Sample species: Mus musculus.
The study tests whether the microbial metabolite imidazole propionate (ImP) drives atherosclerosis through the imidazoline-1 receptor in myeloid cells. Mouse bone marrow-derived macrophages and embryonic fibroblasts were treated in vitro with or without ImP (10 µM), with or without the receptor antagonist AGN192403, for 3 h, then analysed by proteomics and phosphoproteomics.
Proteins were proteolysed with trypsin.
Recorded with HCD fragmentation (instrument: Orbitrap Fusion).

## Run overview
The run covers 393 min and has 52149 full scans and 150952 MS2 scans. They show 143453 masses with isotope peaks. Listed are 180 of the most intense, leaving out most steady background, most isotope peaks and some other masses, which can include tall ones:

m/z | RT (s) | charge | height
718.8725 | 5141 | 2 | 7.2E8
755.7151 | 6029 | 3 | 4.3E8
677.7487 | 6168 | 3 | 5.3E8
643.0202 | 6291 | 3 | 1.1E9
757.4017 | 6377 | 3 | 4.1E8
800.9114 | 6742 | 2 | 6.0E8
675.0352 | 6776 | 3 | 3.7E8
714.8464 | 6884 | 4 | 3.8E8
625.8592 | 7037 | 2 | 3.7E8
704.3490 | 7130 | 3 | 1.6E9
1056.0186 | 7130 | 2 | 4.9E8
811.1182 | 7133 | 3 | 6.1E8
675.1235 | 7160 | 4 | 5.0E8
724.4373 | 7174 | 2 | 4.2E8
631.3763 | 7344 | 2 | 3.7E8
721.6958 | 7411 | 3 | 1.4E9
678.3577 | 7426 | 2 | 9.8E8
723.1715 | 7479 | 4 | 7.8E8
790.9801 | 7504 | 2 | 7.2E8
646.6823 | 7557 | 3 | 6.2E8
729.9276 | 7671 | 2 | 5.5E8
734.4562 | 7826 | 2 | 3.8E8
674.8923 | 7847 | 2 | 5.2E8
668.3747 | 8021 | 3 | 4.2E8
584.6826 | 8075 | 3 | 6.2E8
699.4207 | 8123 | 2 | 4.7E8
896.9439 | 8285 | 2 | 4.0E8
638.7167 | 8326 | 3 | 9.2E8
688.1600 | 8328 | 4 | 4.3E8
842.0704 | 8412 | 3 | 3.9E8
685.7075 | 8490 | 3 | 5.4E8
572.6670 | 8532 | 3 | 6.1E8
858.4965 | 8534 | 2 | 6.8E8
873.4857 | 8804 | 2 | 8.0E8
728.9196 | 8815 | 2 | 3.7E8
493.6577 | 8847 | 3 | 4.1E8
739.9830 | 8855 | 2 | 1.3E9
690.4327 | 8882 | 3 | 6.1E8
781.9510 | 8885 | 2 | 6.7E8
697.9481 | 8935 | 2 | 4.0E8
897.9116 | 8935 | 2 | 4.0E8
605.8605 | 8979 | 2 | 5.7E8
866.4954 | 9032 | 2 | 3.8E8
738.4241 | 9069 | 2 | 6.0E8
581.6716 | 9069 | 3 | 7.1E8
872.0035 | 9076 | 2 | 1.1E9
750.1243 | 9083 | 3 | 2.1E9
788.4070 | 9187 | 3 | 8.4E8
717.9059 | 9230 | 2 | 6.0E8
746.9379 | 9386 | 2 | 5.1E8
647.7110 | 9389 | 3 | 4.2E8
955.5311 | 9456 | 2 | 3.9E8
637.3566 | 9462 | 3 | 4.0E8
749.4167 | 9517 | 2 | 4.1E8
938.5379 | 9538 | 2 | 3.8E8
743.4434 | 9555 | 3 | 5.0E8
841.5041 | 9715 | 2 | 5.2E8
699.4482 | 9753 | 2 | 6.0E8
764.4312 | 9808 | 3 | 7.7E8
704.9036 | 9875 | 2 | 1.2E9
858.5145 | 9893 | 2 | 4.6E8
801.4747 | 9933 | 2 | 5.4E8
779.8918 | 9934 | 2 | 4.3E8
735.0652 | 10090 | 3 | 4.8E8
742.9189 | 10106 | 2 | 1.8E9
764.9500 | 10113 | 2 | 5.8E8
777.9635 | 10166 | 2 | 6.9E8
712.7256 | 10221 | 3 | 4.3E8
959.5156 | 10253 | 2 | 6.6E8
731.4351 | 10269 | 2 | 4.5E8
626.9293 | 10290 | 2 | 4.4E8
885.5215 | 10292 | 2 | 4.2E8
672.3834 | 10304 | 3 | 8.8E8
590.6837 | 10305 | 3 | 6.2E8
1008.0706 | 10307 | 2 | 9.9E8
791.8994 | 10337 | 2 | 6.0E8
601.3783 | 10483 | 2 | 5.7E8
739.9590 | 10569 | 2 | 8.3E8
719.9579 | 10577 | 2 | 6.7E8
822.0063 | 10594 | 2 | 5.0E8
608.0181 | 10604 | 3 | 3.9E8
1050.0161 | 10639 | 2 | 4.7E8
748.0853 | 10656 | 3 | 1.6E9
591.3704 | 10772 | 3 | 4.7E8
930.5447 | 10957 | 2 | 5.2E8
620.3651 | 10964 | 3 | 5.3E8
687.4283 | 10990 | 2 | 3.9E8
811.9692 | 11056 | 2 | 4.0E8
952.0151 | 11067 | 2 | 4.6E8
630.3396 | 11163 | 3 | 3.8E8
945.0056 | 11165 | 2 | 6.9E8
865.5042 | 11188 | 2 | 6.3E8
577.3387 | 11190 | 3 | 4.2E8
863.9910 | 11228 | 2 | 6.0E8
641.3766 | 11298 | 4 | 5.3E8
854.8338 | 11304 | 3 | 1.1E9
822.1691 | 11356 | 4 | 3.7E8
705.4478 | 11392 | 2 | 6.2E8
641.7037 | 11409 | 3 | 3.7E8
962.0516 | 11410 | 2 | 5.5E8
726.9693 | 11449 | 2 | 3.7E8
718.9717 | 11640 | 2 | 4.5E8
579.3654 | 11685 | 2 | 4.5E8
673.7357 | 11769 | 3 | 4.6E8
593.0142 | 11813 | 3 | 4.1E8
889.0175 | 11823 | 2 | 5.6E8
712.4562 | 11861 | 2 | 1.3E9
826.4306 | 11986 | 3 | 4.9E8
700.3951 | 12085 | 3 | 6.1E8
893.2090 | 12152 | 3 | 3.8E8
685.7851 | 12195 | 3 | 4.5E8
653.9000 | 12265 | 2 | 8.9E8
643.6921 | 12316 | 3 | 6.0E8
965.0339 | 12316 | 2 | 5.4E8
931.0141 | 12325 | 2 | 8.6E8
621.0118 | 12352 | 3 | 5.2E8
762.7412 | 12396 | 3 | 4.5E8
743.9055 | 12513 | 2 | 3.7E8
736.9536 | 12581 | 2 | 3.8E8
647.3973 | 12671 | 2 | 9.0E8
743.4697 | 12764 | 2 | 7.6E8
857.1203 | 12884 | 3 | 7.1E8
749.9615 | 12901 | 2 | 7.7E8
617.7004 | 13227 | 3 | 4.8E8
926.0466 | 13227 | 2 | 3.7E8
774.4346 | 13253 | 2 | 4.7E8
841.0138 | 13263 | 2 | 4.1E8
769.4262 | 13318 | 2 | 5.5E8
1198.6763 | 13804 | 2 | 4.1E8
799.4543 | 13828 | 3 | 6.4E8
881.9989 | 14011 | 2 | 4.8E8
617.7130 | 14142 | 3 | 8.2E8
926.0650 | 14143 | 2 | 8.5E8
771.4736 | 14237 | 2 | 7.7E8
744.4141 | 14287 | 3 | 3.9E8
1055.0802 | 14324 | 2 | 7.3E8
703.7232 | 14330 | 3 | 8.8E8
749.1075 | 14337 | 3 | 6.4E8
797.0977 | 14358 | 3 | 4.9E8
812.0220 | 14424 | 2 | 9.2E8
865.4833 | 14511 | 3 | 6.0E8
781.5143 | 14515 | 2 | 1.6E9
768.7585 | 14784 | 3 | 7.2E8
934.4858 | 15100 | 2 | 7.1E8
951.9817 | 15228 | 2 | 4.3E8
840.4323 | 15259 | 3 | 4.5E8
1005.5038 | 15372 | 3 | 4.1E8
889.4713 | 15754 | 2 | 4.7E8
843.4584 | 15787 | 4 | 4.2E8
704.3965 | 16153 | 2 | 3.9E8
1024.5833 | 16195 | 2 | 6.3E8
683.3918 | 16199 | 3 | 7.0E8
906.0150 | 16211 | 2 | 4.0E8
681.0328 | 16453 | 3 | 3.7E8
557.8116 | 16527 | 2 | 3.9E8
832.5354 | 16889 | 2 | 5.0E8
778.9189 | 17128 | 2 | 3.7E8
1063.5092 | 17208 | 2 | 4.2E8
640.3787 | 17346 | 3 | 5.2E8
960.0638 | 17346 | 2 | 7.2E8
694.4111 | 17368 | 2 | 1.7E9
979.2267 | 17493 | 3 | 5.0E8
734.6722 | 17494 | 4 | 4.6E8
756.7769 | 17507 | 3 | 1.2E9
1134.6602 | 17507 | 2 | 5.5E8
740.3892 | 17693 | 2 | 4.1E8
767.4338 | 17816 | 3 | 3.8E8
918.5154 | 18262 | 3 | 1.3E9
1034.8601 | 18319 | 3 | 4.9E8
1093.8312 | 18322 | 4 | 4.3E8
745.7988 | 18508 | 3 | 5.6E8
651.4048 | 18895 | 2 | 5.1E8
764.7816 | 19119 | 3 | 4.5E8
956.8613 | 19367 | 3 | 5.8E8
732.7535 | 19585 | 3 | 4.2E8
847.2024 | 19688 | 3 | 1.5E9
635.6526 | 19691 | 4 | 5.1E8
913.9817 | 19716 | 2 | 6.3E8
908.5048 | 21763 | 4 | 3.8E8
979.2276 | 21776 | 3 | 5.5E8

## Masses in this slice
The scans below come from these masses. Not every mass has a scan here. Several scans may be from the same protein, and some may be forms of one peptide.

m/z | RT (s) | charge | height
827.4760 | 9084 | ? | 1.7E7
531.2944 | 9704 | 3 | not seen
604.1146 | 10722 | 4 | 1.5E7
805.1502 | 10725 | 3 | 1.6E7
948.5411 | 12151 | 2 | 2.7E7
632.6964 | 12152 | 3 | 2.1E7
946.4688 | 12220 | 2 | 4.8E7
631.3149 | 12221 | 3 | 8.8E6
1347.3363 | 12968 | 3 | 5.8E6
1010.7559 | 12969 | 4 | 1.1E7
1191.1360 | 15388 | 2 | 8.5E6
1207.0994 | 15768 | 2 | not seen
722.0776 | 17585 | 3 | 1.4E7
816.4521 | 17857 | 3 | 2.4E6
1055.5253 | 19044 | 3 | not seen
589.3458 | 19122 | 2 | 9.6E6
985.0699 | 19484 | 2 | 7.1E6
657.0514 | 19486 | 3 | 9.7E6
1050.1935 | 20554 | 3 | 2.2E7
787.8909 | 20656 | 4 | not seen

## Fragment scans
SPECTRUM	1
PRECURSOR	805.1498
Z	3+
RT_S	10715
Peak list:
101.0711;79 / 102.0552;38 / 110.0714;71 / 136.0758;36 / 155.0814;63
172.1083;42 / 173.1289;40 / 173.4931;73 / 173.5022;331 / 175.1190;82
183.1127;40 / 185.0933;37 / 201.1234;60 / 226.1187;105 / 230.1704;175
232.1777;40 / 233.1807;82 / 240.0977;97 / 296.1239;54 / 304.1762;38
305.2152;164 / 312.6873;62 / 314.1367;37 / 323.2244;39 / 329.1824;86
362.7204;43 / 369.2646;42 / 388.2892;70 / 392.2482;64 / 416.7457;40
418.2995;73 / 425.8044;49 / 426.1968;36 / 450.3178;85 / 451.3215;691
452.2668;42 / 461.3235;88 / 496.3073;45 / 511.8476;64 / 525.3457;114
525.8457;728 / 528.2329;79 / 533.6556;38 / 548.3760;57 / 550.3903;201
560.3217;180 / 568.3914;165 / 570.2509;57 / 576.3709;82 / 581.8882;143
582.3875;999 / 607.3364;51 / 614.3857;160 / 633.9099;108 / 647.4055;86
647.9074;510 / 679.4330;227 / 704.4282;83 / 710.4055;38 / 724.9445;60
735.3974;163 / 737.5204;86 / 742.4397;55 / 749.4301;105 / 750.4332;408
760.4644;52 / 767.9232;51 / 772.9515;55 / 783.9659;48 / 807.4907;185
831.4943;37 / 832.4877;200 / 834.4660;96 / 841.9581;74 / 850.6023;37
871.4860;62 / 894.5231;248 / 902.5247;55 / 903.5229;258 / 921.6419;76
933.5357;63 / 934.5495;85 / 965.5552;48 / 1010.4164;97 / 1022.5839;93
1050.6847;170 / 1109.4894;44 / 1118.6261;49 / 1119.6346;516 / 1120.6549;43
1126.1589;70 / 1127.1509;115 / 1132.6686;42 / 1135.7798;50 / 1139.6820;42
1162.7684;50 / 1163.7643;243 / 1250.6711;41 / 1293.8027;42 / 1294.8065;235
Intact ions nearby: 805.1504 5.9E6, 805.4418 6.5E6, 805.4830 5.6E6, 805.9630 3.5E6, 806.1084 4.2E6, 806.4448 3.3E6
Putative peptide: (tmtpro)-K(tmtpro)IAELMPGASGAEVK(tmtpro) [0.99]
Source protein: 26S proteasome regulatory subunit 8 (Psmc5, P62196)
Interpreted peaks:
ion	m/z
imm E	102.0552
PG internal	155.0814
PGA internal	226.1187
intact tag	305.2152
b1++	369.2646
b2++	425.8044
y1+	451.3215
b3++	461.3235
b4++	525.8457
y2+	550.3903
y9++	560.3217
b5++	582.3875
b6++	647.9074
y3+	679.4330
b8++	724.9445
b1+	737.5204
b9++	760.4644
y5+	807.4907
b11++	832.4877
b2+	850.6023
y6+	894.5231
b3+	921.6419
y7+	965.5552
y8+	1022.5839
b4+	1050.6847
y9+	1119.6346
a5+	1135.7798
b5+	1163.7643
y10+	1250.6711
b6+	1294.8065

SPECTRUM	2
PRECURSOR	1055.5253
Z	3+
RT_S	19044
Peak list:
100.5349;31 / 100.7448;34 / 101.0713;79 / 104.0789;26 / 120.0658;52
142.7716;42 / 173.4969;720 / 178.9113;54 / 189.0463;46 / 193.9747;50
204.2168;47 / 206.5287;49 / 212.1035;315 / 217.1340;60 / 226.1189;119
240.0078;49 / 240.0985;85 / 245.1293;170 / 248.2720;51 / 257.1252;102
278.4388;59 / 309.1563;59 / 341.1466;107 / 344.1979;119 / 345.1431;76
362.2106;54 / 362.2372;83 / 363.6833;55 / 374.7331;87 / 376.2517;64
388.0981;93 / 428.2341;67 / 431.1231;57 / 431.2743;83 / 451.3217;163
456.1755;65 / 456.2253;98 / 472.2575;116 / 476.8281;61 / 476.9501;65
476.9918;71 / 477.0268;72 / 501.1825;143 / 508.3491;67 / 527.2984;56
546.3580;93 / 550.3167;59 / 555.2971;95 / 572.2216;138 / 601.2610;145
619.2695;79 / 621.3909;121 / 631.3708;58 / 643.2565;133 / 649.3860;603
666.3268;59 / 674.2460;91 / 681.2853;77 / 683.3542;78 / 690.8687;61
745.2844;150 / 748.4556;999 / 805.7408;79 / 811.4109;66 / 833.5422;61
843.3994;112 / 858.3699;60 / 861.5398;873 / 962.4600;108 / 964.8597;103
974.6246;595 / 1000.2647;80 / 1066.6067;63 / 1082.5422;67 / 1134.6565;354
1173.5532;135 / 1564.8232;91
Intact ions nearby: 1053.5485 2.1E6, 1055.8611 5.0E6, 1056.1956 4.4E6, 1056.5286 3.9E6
Putative peptide: (tmtpro)-GTSVVLIC(cam)PQDGM(ox)EAIPNPFVQQQDT [0.90]
Source protein: U6 snRNA-associated Sm-like protein LSm7 (Lsm7, Q9CQQ8)
Interpreted peaks:
ion	m/z
imm Q	101.0713
y1+	120.0658
PN internal	212.1035
PF-CO internal	217.1340
PQ internal	226.1189
PF internal	245.1293
QQ internal	257.1252
PNP internal	309.1563
PQD internal	341.1466
PFV internal	344.1979
y3-H2O+	345.1431
b1+	362.2372
PNPF internal	456.2253
PFVQ internal	472.2575
b3+	550.3167
PNPFV internal	555.2971
y5-H2O+	601.2610
y5+	619.2695
a4+	621.3909
b4-H2O+	631.3708
b4+	649.3860
PQDGM(ox)E internal	674.2460
PNPFVQ internal	683.3542
b5+	748.4556
a6+	833.5422
b6+	861.5398
y8+	962.4600
b7+	974.6246
b8+	1134.6565
y10+	1173.5532

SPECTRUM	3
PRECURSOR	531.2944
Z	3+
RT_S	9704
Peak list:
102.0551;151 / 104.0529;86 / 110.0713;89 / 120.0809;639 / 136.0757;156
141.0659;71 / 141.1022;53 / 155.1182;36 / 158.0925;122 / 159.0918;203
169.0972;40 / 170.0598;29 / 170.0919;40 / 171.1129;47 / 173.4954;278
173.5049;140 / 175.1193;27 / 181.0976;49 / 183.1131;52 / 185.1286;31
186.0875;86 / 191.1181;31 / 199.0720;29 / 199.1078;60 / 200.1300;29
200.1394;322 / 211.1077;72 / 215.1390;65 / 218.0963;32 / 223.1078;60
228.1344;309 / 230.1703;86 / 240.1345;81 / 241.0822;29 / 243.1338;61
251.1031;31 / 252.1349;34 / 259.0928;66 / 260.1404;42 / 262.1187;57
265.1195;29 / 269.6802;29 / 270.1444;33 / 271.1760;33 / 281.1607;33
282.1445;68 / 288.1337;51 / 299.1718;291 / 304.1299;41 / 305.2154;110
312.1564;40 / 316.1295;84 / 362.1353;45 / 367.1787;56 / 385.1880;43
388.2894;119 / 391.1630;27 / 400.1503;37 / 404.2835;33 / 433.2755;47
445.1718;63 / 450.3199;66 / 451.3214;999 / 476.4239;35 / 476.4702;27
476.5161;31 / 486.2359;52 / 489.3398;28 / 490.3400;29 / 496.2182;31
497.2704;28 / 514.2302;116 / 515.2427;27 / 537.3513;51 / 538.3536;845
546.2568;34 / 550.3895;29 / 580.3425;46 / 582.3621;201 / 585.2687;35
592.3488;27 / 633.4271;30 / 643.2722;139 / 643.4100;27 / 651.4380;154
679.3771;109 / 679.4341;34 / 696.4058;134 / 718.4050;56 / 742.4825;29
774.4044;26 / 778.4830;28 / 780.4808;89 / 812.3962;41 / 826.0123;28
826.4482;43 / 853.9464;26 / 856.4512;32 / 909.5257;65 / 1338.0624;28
Putative peptide: NLAPTWEELSK(tmtpro) [0.99]
Source protein: Thioredoxin domain-containing protein 5 (Txndc5, Q91W90)
Interpreted peaks:
ion	m/z
imm E	102.0551
imm W	159.0918
a2+	200.1394
b2-NH3+	211.1077
b2+	228.1344
APT-H2O internal	252.1349
y2++	269.6802
APT internal	270.1444
a3+	271.1760
b3-H2O+	281.1607
b3-NH3+	282.1445
b3+	299.1718
intact tag	305.2154
PTW-H2O internal	367.1787
PTW internal	385.1880
WEE internal	445.1718
y1+	451.3214
b5+	497.2704
PTWE internal	514.2302
y2+	538.3536
y3-H2O+	633.4271
PTWEE internal	643.2722
y3+	651.4380
y4+	780.4808
b7+	812.3962
y5+	909.5257

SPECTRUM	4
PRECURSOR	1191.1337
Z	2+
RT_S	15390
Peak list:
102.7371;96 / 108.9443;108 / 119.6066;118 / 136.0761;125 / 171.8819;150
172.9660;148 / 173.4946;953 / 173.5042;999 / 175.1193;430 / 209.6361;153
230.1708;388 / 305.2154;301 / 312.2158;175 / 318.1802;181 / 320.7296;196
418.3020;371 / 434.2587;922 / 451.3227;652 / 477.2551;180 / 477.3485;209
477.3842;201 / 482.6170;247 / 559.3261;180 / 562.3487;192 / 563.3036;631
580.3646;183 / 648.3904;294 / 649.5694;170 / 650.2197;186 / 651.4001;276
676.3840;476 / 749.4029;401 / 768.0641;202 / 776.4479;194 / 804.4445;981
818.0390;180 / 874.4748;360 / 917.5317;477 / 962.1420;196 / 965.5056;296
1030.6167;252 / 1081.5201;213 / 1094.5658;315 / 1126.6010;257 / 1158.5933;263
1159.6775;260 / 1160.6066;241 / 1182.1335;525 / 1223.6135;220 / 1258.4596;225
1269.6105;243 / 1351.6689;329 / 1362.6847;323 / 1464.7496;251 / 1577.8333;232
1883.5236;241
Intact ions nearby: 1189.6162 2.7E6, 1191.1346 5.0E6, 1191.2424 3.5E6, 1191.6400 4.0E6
Putative peptide: (tmtpro)-EELQLLQEQ(deam)GSYVGEVVR [0.85]; alternatively (tmtpro)-EELQLLQ(deam)EQGSYVGEVVR [0.10]
The fragments leave the site open.
Source protein: 26S proteasome regulatory subunit 8 (Psmc5, P62196)
Interpreted peaks (best match):
ion	m/z
imm Y	136.0761
y1+	175.1193
intact tag	305.2154
b1+	434.2587
y5+	559.3261
b2+	563.3036
a3+	648.3904
b3+	676.3840
a4+	776.4479
b4+	804.4445
b5+	917.5317
y9+	965.5056
b6+	1030.6167
y10+	1094.5658
p-H2O++	1182.1335
y11+	1223.6135
y12+	1351.6689
y13+	1464.7496
y14+	1577.8333

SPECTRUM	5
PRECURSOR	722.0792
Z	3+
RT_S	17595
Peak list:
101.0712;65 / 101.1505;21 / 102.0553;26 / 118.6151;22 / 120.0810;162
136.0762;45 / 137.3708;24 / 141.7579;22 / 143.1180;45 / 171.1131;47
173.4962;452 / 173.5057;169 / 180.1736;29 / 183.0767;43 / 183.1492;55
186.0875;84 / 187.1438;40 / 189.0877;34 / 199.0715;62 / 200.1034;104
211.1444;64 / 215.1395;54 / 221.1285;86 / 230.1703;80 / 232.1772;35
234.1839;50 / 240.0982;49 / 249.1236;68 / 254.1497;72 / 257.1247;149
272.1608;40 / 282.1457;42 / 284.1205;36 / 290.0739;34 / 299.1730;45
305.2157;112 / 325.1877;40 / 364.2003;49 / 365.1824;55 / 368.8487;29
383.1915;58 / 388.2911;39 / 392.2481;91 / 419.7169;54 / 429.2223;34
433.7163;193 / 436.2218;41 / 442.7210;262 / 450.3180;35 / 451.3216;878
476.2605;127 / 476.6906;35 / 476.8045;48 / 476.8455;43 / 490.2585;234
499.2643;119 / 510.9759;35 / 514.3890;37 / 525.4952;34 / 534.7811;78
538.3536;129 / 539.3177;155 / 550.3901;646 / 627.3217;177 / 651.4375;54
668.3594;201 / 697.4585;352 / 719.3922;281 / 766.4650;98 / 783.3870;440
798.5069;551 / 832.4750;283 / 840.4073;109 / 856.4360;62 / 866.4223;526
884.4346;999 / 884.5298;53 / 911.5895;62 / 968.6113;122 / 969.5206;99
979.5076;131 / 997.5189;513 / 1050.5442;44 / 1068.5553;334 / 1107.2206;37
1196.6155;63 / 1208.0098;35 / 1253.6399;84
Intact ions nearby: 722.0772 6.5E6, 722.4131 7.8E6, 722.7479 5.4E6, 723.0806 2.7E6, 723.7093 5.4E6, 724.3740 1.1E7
Putative peptide: (tmtpro)-SFEDTIAQGITFVK(tmtpro) [0.99]
Source protein: Thioredoxin domain-containing protein 5 (Txndc5, Q91W90)
Interpreted peaks:
ion	m/z
imm Q	101.0712
imm E	102.0553
imm F	120.0810
GI-CO internal	143.1180
GI internal	171.1131
QG internal	186.0875
TI-CO internal	187.1438
AQ internal	200.1034
TI internal	215.1395
TF-CO internal	221.1285
TF internal	249.1236
GIT-H2O internal	254.1497
AQG internal	257.1247
GIT internal	272.1608
QGI internal	299.1730
intact tag	305.2157
b1+	392.2481
y1+	451.3216
b2+	539.3177
y2+	550.3901
b3+	668.3594
y3+	697.4585
b4+	783.3870
y4+	798.5069
a5+	856.4360
b5-H2O+	866.4223
b5+	884.4346
y5+	911.5895
y6+	968.6113
a6+	969.5206
b6-H2O+	979.5076
b6+	997.5189
b7-H2O+	1050.5442
b7+	1068.5553
b8+	1196.6155
b9+	1253.6399

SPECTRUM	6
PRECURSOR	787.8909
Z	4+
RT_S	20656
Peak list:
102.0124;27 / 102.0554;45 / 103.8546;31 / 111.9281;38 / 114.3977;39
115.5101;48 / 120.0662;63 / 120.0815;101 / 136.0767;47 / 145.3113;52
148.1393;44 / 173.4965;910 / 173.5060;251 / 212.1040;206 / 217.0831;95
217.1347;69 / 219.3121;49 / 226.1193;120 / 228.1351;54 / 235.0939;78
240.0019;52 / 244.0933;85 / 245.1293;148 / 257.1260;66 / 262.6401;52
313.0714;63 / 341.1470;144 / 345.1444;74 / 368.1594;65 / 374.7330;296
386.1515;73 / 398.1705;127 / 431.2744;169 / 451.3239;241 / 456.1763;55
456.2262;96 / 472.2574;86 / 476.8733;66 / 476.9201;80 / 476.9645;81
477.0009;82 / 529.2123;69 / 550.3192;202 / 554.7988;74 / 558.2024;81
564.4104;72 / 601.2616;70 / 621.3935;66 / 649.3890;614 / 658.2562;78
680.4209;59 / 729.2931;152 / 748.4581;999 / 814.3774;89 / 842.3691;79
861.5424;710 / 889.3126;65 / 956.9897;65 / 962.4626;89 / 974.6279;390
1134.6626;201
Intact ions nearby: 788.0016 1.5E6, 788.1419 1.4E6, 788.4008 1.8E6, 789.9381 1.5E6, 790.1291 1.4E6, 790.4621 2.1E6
Against scan 2, this peptide measures about 16.02 Da lighter. Shared peaks include scan 2's b3+, b4+, b5+, b6+, b7+, b8+, y1+ and y8+.
Putative peptide: (tmtpro)-GTSVVLIC(cam)PQDGMEAIPNPFVQQQDT [0.90]
Source protein: U6 snRNA-associated Sm-like protein LSm7 (Lsm7, Q9CQQ8)
Interpreted peaks:
ion	m/z
y1-H2O+	102.0554
y1+	120.0662
imm F	120.0815
PN internal	212.1040
y2-H2O+	217.0831
PF-CO internal	217.1347
PQ internal	226.1193
VQ internal	228.1351
y2+	235.0939
QD internal	244.0933
PF internal	245.1293
QQ internal	257.1260
PQD internal	341.1470
y3-H2O+	345.1444
C(cam)PQ internal	386.1515
PQDG internal	398.1705
PNPF internal	456.2262
PFVQ internal	472.2574
PQDGM internal	529.2123
b3+	550.3192
y5-H2O+	601.2616
a4+	621.3935
b4+	649.3890
PQDGME internal	658.2562
b5+	748.4581
b6+	861.5424
y8+	962.4626
b7+	974.6279
b8+	1134.6626

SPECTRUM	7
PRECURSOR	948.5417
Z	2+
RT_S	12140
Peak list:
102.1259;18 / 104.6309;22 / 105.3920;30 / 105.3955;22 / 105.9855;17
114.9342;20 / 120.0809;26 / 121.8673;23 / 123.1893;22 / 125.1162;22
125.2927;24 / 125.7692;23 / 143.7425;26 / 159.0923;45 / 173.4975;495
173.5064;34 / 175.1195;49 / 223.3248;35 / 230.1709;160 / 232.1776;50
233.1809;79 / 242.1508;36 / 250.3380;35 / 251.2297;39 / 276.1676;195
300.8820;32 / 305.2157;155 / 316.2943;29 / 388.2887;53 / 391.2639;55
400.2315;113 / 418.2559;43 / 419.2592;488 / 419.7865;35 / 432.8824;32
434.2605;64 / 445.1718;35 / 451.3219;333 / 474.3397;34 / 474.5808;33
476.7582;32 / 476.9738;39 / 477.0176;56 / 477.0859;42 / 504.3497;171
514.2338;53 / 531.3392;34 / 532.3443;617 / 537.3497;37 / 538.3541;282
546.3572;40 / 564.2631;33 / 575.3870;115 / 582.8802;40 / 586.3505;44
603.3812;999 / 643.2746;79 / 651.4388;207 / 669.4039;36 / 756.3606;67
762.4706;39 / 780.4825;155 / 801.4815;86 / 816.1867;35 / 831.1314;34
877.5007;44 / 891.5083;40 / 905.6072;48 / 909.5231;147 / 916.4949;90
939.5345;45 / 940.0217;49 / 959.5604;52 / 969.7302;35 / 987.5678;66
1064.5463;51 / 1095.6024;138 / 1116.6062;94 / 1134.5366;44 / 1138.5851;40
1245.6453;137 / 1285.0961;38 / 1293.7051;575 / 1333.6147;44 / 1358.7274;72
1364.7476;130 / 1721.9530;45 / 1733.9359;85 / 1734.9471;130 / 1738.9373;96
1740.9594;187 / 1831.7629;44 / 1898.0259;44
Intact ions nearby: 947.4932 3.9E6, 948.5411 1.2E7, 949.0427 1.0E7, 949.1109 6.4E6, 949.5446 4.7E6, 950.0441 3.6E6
Against scan 3, the neutral mass is about 304.21 Da heavier. Shared peaks include that scan's y1+, y2+, y3+, y4+ and y5+. Shifted by that mass: scan 3's b2+ to 532.3443, b3+ to 603.3812, b5+ to 801.4815, b7+ to 1116.6062.
Putative peptide: (tmtpro)-NLAPTWEELSK(tmtpro) [0.99]
Source protein: Thioredoxin domain-containing protein 5 (Txndc5, Q91W90)
Interpreted peaks:
ion	m/z
imm W	159.0923
intact tag	305.2157
a1+	391.2639
b1+	419.2592
WEE internal	445.1718
y1+	451.3219
a2+	504.3497
PTWE internal	514.2338
b2+	532.3443
y2+	538.3541
a3+	575.3870
b3-NH3+	586.3505
b3+	603.3812
PTWEE internal	643.2746
y3+	651.4388
PTWEEL internal	756.3606
y4-H2O+	762.4706
y4+	780.4825
b5+	801.4815
y5-H2O+	891.5083
y5+	909.5231
p-H2O++	939.5345
p-NH3++	940.0217
b6+	987.5678
y6+	1095.6024
b7+	1116.6062
b8+	1245.6453
y8+	1293.7051
b9+	1358.7274
y9+	1364.7476

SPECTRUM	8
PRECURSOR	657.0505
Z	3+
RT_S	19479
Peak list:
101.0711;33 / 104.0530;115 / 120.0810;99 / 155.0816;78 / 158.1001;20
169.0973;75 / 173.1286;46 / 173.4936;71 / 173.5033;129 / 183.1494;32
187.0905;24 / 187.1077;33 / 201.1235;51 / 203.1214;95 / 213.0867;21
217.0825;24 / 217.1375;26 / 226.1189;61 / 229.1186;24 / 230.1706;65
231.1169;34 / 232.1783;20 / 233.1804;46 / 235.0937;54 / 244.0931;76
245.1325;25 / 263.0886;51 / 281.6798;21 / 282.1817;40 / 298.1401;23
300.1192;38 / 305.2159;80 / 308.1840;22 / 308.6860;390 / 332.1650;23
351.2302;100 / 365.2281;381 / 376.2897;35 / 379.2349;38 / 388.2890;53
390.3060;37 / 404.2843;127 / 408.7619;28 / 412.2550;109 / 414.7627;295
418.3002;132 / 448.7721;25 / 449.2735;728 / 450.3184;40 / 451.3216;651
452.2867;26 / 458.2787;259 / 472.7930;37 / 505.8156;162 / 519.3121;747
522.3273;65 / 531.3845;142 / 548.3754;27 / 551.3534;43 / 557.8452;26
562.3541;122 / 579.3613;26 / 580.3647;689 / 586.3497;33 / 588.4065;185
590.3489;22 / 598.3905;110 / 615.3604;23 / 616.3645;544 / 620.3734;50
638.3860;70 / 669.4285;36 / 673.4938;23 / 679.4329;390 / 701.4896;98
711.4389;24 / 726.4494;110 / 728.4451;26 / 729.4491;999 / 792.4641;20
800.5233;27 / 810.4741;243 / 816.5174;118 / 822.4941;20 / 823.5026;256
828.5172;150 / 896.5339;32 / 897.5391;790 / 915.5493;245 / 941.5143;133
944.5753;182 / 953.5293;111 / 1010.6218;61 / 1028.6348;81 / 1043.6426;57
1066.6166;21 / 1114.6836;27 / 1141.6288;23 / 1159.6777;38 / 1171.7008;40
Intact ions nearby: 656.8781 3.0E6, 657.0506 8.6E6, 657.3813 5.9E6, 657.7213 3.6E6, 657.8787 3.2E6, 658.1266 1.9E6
Putative peptide: (tmtpro)-VDPLVSLMMVEK(tmtpro) [0.99]
Source protein: 26S proteasome regulatory subunit 8 (Psmc5, P62196)
Interpreted peaks:
ion	m/z
imm M	104.0530
VS-H2O internal	169.0973
SL-CO internal	173.1286
VS internal	187.1077
SL internal	201.1235
MV-CO internal	203.1214
DP internal	213.0867
LM-CO internal	217.1375
VE internal	229.1186
MV internal	231.1169
MM-CO internal	235.0937
LM internal	245.1325
MM internal	263.0886
y2-H2O++	281.6798
intact tag	305.2159
SLM internal	332.1650
a1+	376.2897
b1+	404.2843
y1+	451.3216
b2+	519.3121
y2-H2O+	562.3541
y2+	580.3647
b3+	616.3645
y3+	679.4329
b4-H2O+	711.4389
b4+	729.4491
y4-H2O+	792.4641
a5+	800.5233
y4+	810.4741
b5+	828.5172
b6-H2O+	897.5391
b6+	915.5493
y5+	941.5143
b7-H2O+	1010.6218
b7+	1028.6348
y7+	1141.6288
b8+	1159.6777
Another precursor seems to contribute: (tmtpro)-IIGLDQVAGMSETALPGAFK(tmtpro) [z=4] - b2+ 531.3845, b3+ 588.4065, y2+ 598.3905, y3+ 669.4285, b4+ 701.4896, y4+ 726.4494, b5+ 816.5174, y5+ 823.5026, b6+ 944.5753, b7+ 1043.6426, b8+ 1114.6836, b9+ 1171.7008

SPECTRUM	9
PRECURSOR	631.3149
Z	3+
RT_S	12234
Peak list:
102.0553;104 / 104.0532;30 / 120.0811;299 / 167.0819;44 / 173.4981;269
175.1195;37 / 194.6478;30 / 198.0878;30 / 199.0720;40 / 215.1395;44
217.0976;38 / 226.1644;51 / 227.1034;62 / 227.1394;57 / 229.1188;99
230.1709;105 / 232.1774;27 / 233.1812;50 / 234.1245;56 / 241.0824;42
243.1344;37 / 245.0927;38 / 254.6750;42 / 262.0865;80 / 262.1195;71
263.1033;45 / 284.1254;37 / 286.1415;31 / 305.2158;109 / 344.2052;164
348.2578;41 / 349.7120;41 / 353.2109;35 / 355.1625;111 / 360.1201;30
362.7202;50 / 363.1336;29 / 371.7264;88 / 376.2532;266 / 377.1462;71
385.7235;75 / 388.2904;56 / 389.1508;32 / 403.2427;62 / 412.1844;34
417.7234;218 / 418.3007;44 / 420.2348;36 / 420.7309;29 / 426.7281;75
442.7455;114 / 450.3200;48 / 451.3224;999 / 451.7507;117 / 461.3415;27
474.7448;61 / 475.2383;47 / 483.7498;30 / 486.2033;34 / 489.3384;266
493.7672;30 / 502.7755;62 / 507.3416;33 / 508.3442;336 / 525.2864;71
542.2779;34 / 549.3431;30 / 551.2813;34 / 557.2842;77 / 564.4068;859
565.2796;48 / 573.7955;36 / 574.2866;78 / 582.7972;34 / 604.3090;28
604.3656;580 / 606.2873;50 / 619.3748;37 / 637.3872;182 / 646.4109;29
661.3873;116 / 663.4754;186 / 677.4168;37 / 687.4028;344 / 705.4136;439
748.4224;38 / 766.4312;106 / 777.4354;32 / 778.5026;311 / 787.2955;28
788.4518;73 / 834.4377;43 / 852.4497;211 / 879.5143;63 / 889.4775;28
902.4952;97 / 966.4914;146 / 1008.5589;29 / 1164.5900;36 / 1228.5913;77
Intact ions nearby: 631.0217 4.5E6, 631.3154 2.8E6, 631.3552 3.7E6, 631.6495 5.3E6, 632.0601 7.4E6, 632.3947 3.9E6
Putative peptide: (ac)-ALDGPEQMELEEGK(tmtpro) [0.99]
Source protein: 26S proteasome regulatory subunit 8 (Psmc5, P62196)
Interpreted peaks:
ion	m/z
imm E	102.0553
imm M	104.0532
y1++	226.1644
b2+	227.1394
y2++	254.6750
intact tag	305.2158
y1+	451.3224
y2+	508.3442
y3-H2O+	619.3748
y3+	637.3872
y4-H2O+	748.4224
y4+	766.4312
y5+	879.5143
y6+	1008.5589
Another precursor seems to contribute: (tmtpro)-ALDTM(ox)NFDVIK(tmtpro) [z=3] - b2+ 489.3384, y2+ 564.4068, b3+ 604.3656, y3+ 663.4754, b4+ 705.4136, y4+ 778.5026, b5+ 852.4497, b6+ 966.4914, b8+ 1228.5913

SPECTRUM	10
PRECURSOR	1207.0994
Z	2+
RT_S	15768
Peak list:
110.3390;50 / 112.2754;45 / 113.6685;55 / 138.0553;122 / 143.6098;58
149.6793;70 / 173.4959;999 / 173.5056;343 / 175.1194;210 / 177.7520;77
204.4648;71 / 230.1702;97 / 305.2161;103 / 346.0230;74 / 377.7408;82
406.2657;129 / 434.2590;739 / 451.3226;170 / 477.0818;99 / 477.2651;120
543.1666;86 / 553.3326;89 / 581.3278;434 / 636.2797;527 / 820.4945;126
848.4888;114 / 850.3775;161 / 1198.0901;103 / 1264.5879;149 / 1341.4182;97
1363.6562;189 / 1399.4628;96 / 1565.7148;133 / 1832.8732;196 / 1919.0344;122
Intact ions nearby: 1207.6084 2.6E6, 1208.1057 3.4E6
Putative peptide: (tmtpro)-EFPGLSDVTIAEVDC(cam)TAER [0.90]
Source protein: Thioredoxin domain-containing protein 5 (Txndc5, Q91W90)
Interpreted peaks:
ion	m/z
y1+	175.1194
intact tag	305.2161
a1+	406.2657
b1+	434.2590
a2+	553.3326
b2+	581.3278
y5+	636.2797
a5+	820.4945
b5+	848.4888
y7+	850.3775
p-H2O++	1198.0901
y11+	1264.5879
y12+	1363.6562
y14+	1565.7148
y17+	1832.8732

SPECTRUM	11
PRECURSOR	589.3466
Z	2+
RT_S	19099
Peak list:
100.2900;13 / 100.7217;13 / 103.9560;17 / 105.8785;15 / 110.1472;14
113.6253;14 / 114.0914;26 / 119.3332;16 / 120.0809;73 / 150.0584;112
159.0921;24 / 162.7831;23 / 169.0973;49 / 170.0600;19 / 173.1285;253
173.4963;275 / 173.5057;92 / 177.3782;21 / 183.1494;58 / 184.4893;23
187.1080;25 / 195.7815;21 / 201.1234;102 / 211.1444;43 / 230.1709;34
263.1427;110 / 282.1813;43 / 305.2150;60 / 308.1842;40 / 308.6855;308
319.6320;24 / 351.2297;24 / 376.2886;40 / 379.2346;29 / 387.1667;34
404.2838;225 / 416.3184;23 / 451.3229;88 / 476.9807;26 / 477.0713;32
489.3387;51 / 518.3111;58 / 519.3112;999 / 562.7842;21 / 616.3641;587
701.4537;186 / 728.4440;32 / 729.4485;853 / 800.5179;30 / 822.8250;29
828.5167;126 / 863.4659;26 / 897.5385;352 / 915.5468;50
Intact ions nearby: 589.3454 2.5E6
Relative to scan 8, the neutral mass is about 791.45 Da lighter. The peaks in common include that scan's b1+, b2+, b3+, b4+, b5+ and b6+. Moved by the same mass: that scan's y5+ to 150.0584 (y1+ here).
Putative peptide: (tmtpro)-VDPLVSLM [0.99]
Source protein: 26S proteasome regulatory subunit 8 (Psmc5, P62196)
Interpreted peaks:
ion	m/z
y1+	150.0584
VS-H2O internal	169.0973
SL-CO internal	173.1285
PL-CO internal	183.1494
VS internal	187.1080
SL internal	201.1234
PL internal	211.1444
y2+	263.1427
intact tag	305.2150
a1+	376.2886
b1+	404.2838
b2+	519.3112
b3+	616.3641
a4+	701.4537
b4+	729.4485
a5+	800.5179
b5+	828.5167
b6-H2O+	897.5385
b6+	915.5468

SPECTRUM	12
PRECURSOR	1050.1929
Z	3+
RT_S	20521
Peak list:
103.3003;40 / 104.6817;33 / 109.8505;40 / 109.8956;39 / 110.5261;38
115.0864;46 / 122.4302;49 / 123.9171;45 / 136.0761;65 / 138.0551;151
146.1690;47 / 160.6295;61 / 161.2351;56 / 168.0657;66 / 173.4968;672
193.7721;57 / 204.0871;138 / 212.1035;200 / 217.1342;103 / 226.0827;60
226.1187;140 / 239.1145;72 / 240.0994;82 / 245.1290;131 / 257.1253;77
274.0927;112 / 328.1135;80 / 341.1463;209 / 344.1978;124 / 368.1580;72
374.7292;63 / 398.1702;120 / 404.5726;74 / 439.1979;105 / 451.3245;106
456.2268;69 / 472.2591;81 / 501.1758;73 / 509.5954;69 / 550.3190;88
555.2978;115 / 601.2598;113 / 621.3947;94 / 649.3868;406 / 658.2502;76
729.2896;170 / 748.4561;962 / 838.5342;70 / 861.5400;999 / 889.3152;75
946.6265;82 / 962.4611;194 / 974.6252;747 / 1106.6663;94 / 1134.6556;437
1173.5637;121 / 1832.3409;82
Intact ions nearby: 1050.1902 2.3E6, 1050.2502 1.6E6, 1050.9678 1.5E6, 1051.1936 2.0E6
The same neutral mass as scan 6, at another charge, but 2 min earlier. Shared peaks include scan 6's b3+, b4+, b5+, b6+, b7+, b8+ and y8+.
Putative peptide: (tmtpro)-GTSVVLIC(cam)PQDGMEAIPNPFVQQQDT [0.90]
Source protein: U6 snRNA-associated Sm-like protein LSm7 (Lsm7, Q9CQQ8)
Interpreted peaks:
ion	m/z
PN internal	212.1035
PF-CO internal	217.1342
PQ internal	226.1187
PF internal	245.1290
QQ internal	257.1253
PQD internal	341.1463
PFV internal	344.1978
PQDG internal	398.1702
PNPF internal	456.2268
PFVQ internal	472.2591
C(cam)PQD internal	501.1758
b3+	550.3190
PNPFV internal	555.2978
y5-H2O+	601.2598
a4+	621.3947
b4+	649.3868
PQDGME internal	658.2502
b5+	748.4561
b6+	861.5400
a7+	946.6265
y8+	962.4611
b7+	974.6252
a8+	1106.6663
b8+	1134.6556
y10+	1173.5637

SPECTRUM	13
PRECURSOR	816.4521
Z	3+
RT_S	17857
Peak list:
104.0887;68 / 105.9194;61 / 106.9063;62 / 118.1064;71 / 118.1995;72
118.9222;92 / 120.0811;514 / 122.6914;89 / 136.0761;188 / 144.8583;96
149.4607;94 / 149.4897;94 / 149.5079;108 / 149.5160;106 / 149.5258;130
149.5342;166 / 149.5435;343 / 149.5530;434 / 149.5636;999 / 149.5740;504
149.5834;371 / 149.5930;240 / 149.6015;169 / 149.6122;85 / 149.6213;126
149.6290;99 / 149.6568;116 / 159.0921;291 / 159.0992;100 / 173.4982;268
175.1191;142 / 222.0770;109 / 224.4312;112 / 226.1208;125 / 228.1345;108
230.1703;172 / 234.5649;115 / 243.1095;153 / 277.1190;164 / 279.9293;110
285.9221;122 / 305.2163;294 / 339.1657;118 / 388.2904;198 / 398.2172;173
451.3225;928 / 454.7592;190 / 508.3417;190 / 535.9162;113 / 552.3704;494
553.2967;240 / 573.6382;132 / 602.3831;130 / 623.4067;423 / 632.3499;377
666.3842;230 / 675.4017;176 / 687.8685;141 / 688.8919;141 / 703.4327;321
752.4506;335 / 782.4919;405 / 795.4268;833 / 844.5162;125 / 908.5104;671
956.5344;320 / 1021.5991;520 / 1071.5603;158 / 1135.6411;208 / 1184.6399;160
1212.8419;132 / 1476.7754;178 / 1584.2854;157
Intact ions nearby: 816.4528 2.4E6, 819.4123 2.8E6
Putative peptide: (tmtpro)-TM(ox)LELLNQLDGFEATK(tmtpro) [0.99]
Source protein: 26S proteasome regulatory subunit 8 (Psmc5, P62196)
Interpreted peaks:
ion	m/z
imm F	120.0811
intact tag	305.2163
y1+	451.3225
y2+	552.3704
b2+	553.2967
b3-CH4SO+	602.3831
y3+	623.4067
b3+	666.3842
y4+	752.4506
b4+	795.4268
b5-CH4SO+	844.5162
b5+	908.5104
y6+	956.5344
b6+	1021.5991
y7+	1071.5603
b7+	1135.6411
y8+	1184.6399

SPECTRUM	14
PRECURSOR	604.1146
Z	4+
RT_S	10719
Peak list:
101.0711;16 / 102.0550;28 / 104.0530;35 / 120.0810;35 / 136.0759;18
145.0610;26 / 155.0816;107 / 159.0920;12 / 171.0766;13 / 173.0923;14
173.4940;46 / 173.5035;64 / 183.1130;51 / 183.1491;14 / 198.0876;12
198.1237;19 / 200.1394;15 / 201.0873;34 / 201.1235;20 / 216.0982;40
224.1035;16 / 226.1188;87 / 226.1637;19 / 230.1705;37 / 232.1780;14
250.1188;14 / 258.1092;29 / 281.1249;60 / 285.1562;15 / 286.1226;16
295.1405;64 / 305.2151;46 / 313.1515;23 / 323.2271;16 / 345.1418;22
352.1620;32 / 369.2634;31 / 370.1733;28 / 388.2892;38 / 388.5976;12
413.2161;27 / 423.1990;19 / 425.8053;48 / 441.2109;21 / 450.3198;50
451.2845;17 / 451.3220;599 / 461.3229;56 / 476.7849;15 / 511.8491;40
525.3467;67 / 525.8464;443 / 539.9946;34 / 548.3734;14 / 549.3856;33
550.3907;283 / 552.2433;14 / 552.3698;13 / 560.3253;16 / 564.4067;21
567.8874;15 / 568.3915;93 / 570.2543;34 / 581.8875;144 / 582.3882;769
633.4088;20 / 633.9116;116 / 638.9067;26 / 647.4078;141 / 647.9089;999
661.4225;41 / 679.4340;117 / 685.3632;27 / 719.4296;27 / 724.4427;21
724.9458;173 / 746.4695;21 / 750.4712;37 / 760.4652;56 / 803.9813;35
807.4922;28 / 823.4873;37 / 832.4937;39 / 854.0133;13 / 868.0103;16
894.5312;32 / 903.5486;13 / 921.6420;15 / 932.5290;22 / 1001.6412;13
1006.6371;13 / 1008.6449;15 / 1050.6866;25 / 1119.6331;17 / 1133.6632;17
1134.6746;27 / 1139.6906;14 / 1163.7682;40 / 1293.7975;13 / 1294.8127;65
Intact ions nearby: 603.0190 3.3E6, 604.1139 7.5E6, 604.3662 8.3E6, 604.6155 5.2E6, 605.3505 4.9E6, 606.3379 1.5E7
Same neutral mass as scan 1, in a different charge state and at about the same time. Recurring here: scan 1's b11++, y1+, y2+, y3+, y5+, y6+, y9+ and y9++.
Putative peptide: (tmtpro)-K(tmtpro)IAELMPGASGAEVK(tmtpro) [0.99]
Source protein: 26S proteasome regulatory subunit 8 (Psmc5, P62196)
Interpreted peaks:
ion	m/z
imm E	102.0550
imm M	104.0530
SG internal	145.0610
PG internal	155.0816
AE-CO internal	173.0923
GAS-H2O internal	198.0876
AE internal	201.0873
GAS internal	216.0982
PGA internal	226.1188
y1++	226.1637
GAE internal	258.1092
MPG internal	286.1226
intact tag	305.2151
PGAS internal	313.1515
SGAE internal	345.1418
b1++	369.2634
PGASG internal	370.1733
b2++	425.8053
PGASGA internal	441.2109
y1+	451.3220
b3++	461.3229
b4++	525.8464
y2+	550.3907
y9++	560.3253
b5++	582.3882
b6-H2O++	638.9067
b6++	647.9089
y3-H2O+	661.4225
y3+	679.4340
b8++	724.9458
y4+	750.4712
b9++	760.4652
b10++	803.9813
y5+	807.4922
b11-H2O++	823.4873
b11++	832.4937
b12++	868.0103
y6+	894.5312
b3+	921.6420
b13++	932.5290
b4+	1050.6866
y9+	1119.6331
b5+	1163.7682
b6+	1294.8127

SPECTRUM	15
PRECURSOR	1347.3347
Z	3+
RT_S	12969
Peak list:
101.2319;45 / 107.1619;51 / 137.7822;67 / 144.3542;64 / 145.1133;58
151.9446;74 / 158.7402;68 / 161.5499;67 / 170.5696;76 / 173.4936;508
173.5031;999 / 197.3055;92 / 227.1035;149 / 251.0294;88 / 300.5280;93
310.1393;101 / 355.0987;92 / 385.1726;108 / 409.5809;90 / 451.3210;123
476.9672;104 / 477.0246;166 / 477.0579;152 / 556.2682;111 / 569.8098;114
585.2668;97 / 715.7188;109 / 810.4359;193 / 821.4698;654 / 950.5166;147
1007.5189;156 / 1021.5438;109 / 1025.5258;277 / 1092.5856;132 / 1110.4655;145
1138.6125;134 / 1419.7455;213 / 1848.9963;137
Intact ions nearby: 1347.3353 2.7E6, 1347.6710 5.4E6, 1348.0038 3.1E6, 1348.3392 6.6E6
Putative peptide: (tmtpro)-DYVQSQLQGSEAAPETVEPSEAPVMAAEPTGDK(tmtpro) [0.90]
Source protein: Thioredoxin domain-containing protein 5 (Txndc5, Q91W90)
Interpreted peaks:
ion	m/z
PSEA internal	385.1726
y1+	451.3210
b4+	810.4359
y5+	821.4698
y6+	950.5166
b6-H2O+	1007.5189
y7+	1021.5438
b6+	1025.5258
y8+	1092.5856
b7+	1138.6125
y11+	1419.7455

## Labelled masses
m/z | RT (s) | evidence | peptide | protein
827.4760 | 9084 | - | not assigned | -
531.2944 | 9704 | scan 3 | NLAPTWEELSK(tmtpro) | Txndc5
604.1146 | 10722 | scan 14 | (tmtpro)-K(tmtpro)IAELMPGASGAEVK(tmtpro) | Psmc5
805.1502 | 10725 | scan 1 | (tmtpro)-K(tmtpro)IAELMPGASGAEVK(tmtpro) | Psmc5
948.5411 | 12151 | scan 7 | (tmtpro)-NLAPTWEELSK(tmtpro) | Txndc5
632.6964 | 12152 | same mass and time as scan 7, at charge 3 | (tmtpro)-NLAPTWEELSK(tmtpro) | Txndc5
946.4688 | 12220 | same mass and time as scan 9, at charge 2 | (ac)-ALDGPEQMELEEGK(tmtpro) | Psmc5
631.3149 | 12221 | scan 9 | (ac)-ALDGPEQMELEEGK(tmtpro) | Psmc5
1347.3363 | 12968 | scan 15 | (tmtpro)-DYVQSQLQGSEAAPETVEPSEAPVMAAEPTGDK(tmtpro) | Txndc5
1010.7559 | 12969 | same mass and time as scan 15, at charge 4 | (tmtpro)-DYVQSQLQGSEAAPETVEPSEAPVMAAEPTGDK(tmtpro) | Txndc5
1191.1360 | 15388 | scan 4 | (tmtpro)-EELQLLQEQ(deam)GSYVGEVVR (site uncertain) | Psmc5
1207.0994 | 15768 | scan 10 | (tmtpro)-EFPGLSDVTIAEVDC(cam)TAER | Txndc5
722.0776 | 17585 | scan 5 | (tmtpro)-SFEDTIAQGITFVK(tmtpro) | Txndc5
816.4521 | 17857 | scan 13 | (tmtpro)-TM(ox)LELLNQLDGFEATK(tmtpro) | Psmc5
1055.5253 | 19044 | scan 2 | (tmtpro)-GTSVVLIC(cam)PQDGM(ox)EAIPNPFVQQQDT | Lsm7
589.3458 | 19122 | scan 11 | (tmtpro)-VDPLVSLM | Psmc5
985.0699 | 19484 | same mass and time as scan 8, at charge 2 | (tmtpro)-VDPLVSLMMVEK(tmtpro) | Psmc5
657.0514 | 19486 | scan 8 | (tmtpro)-VDPLVSLMMVEK(tmtpro) | Psmc5
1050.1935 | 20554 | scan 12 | (tmtpro)-GTSVVLIC(cam)PQDGMEAIPNPFVQQQDT | Lsm7
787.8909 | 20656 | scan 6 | (tmtpro)-GTSVVLIC(cam)PQDGMEAIPNPFVQQQDT | Lsm7

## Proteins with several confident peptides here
- Scans 1, 4, 8, 9, 11, 13 and 14: 6 peptides of 26S proteasome regulatory subunit 8 (Psmc5, P62196). These scans cover residues 2-15, 61-78, 131-142, 272-287 and 346-360 of its 406 residues.
- Scans 3, 5, 7, 10 and 15: 4 peptides of Thioredoxin domain-containing protein 5 (Txndc5, Q91W90). These scans cover residues 274-306, 316-329, 340-350 and 352-370 of its 417 residues.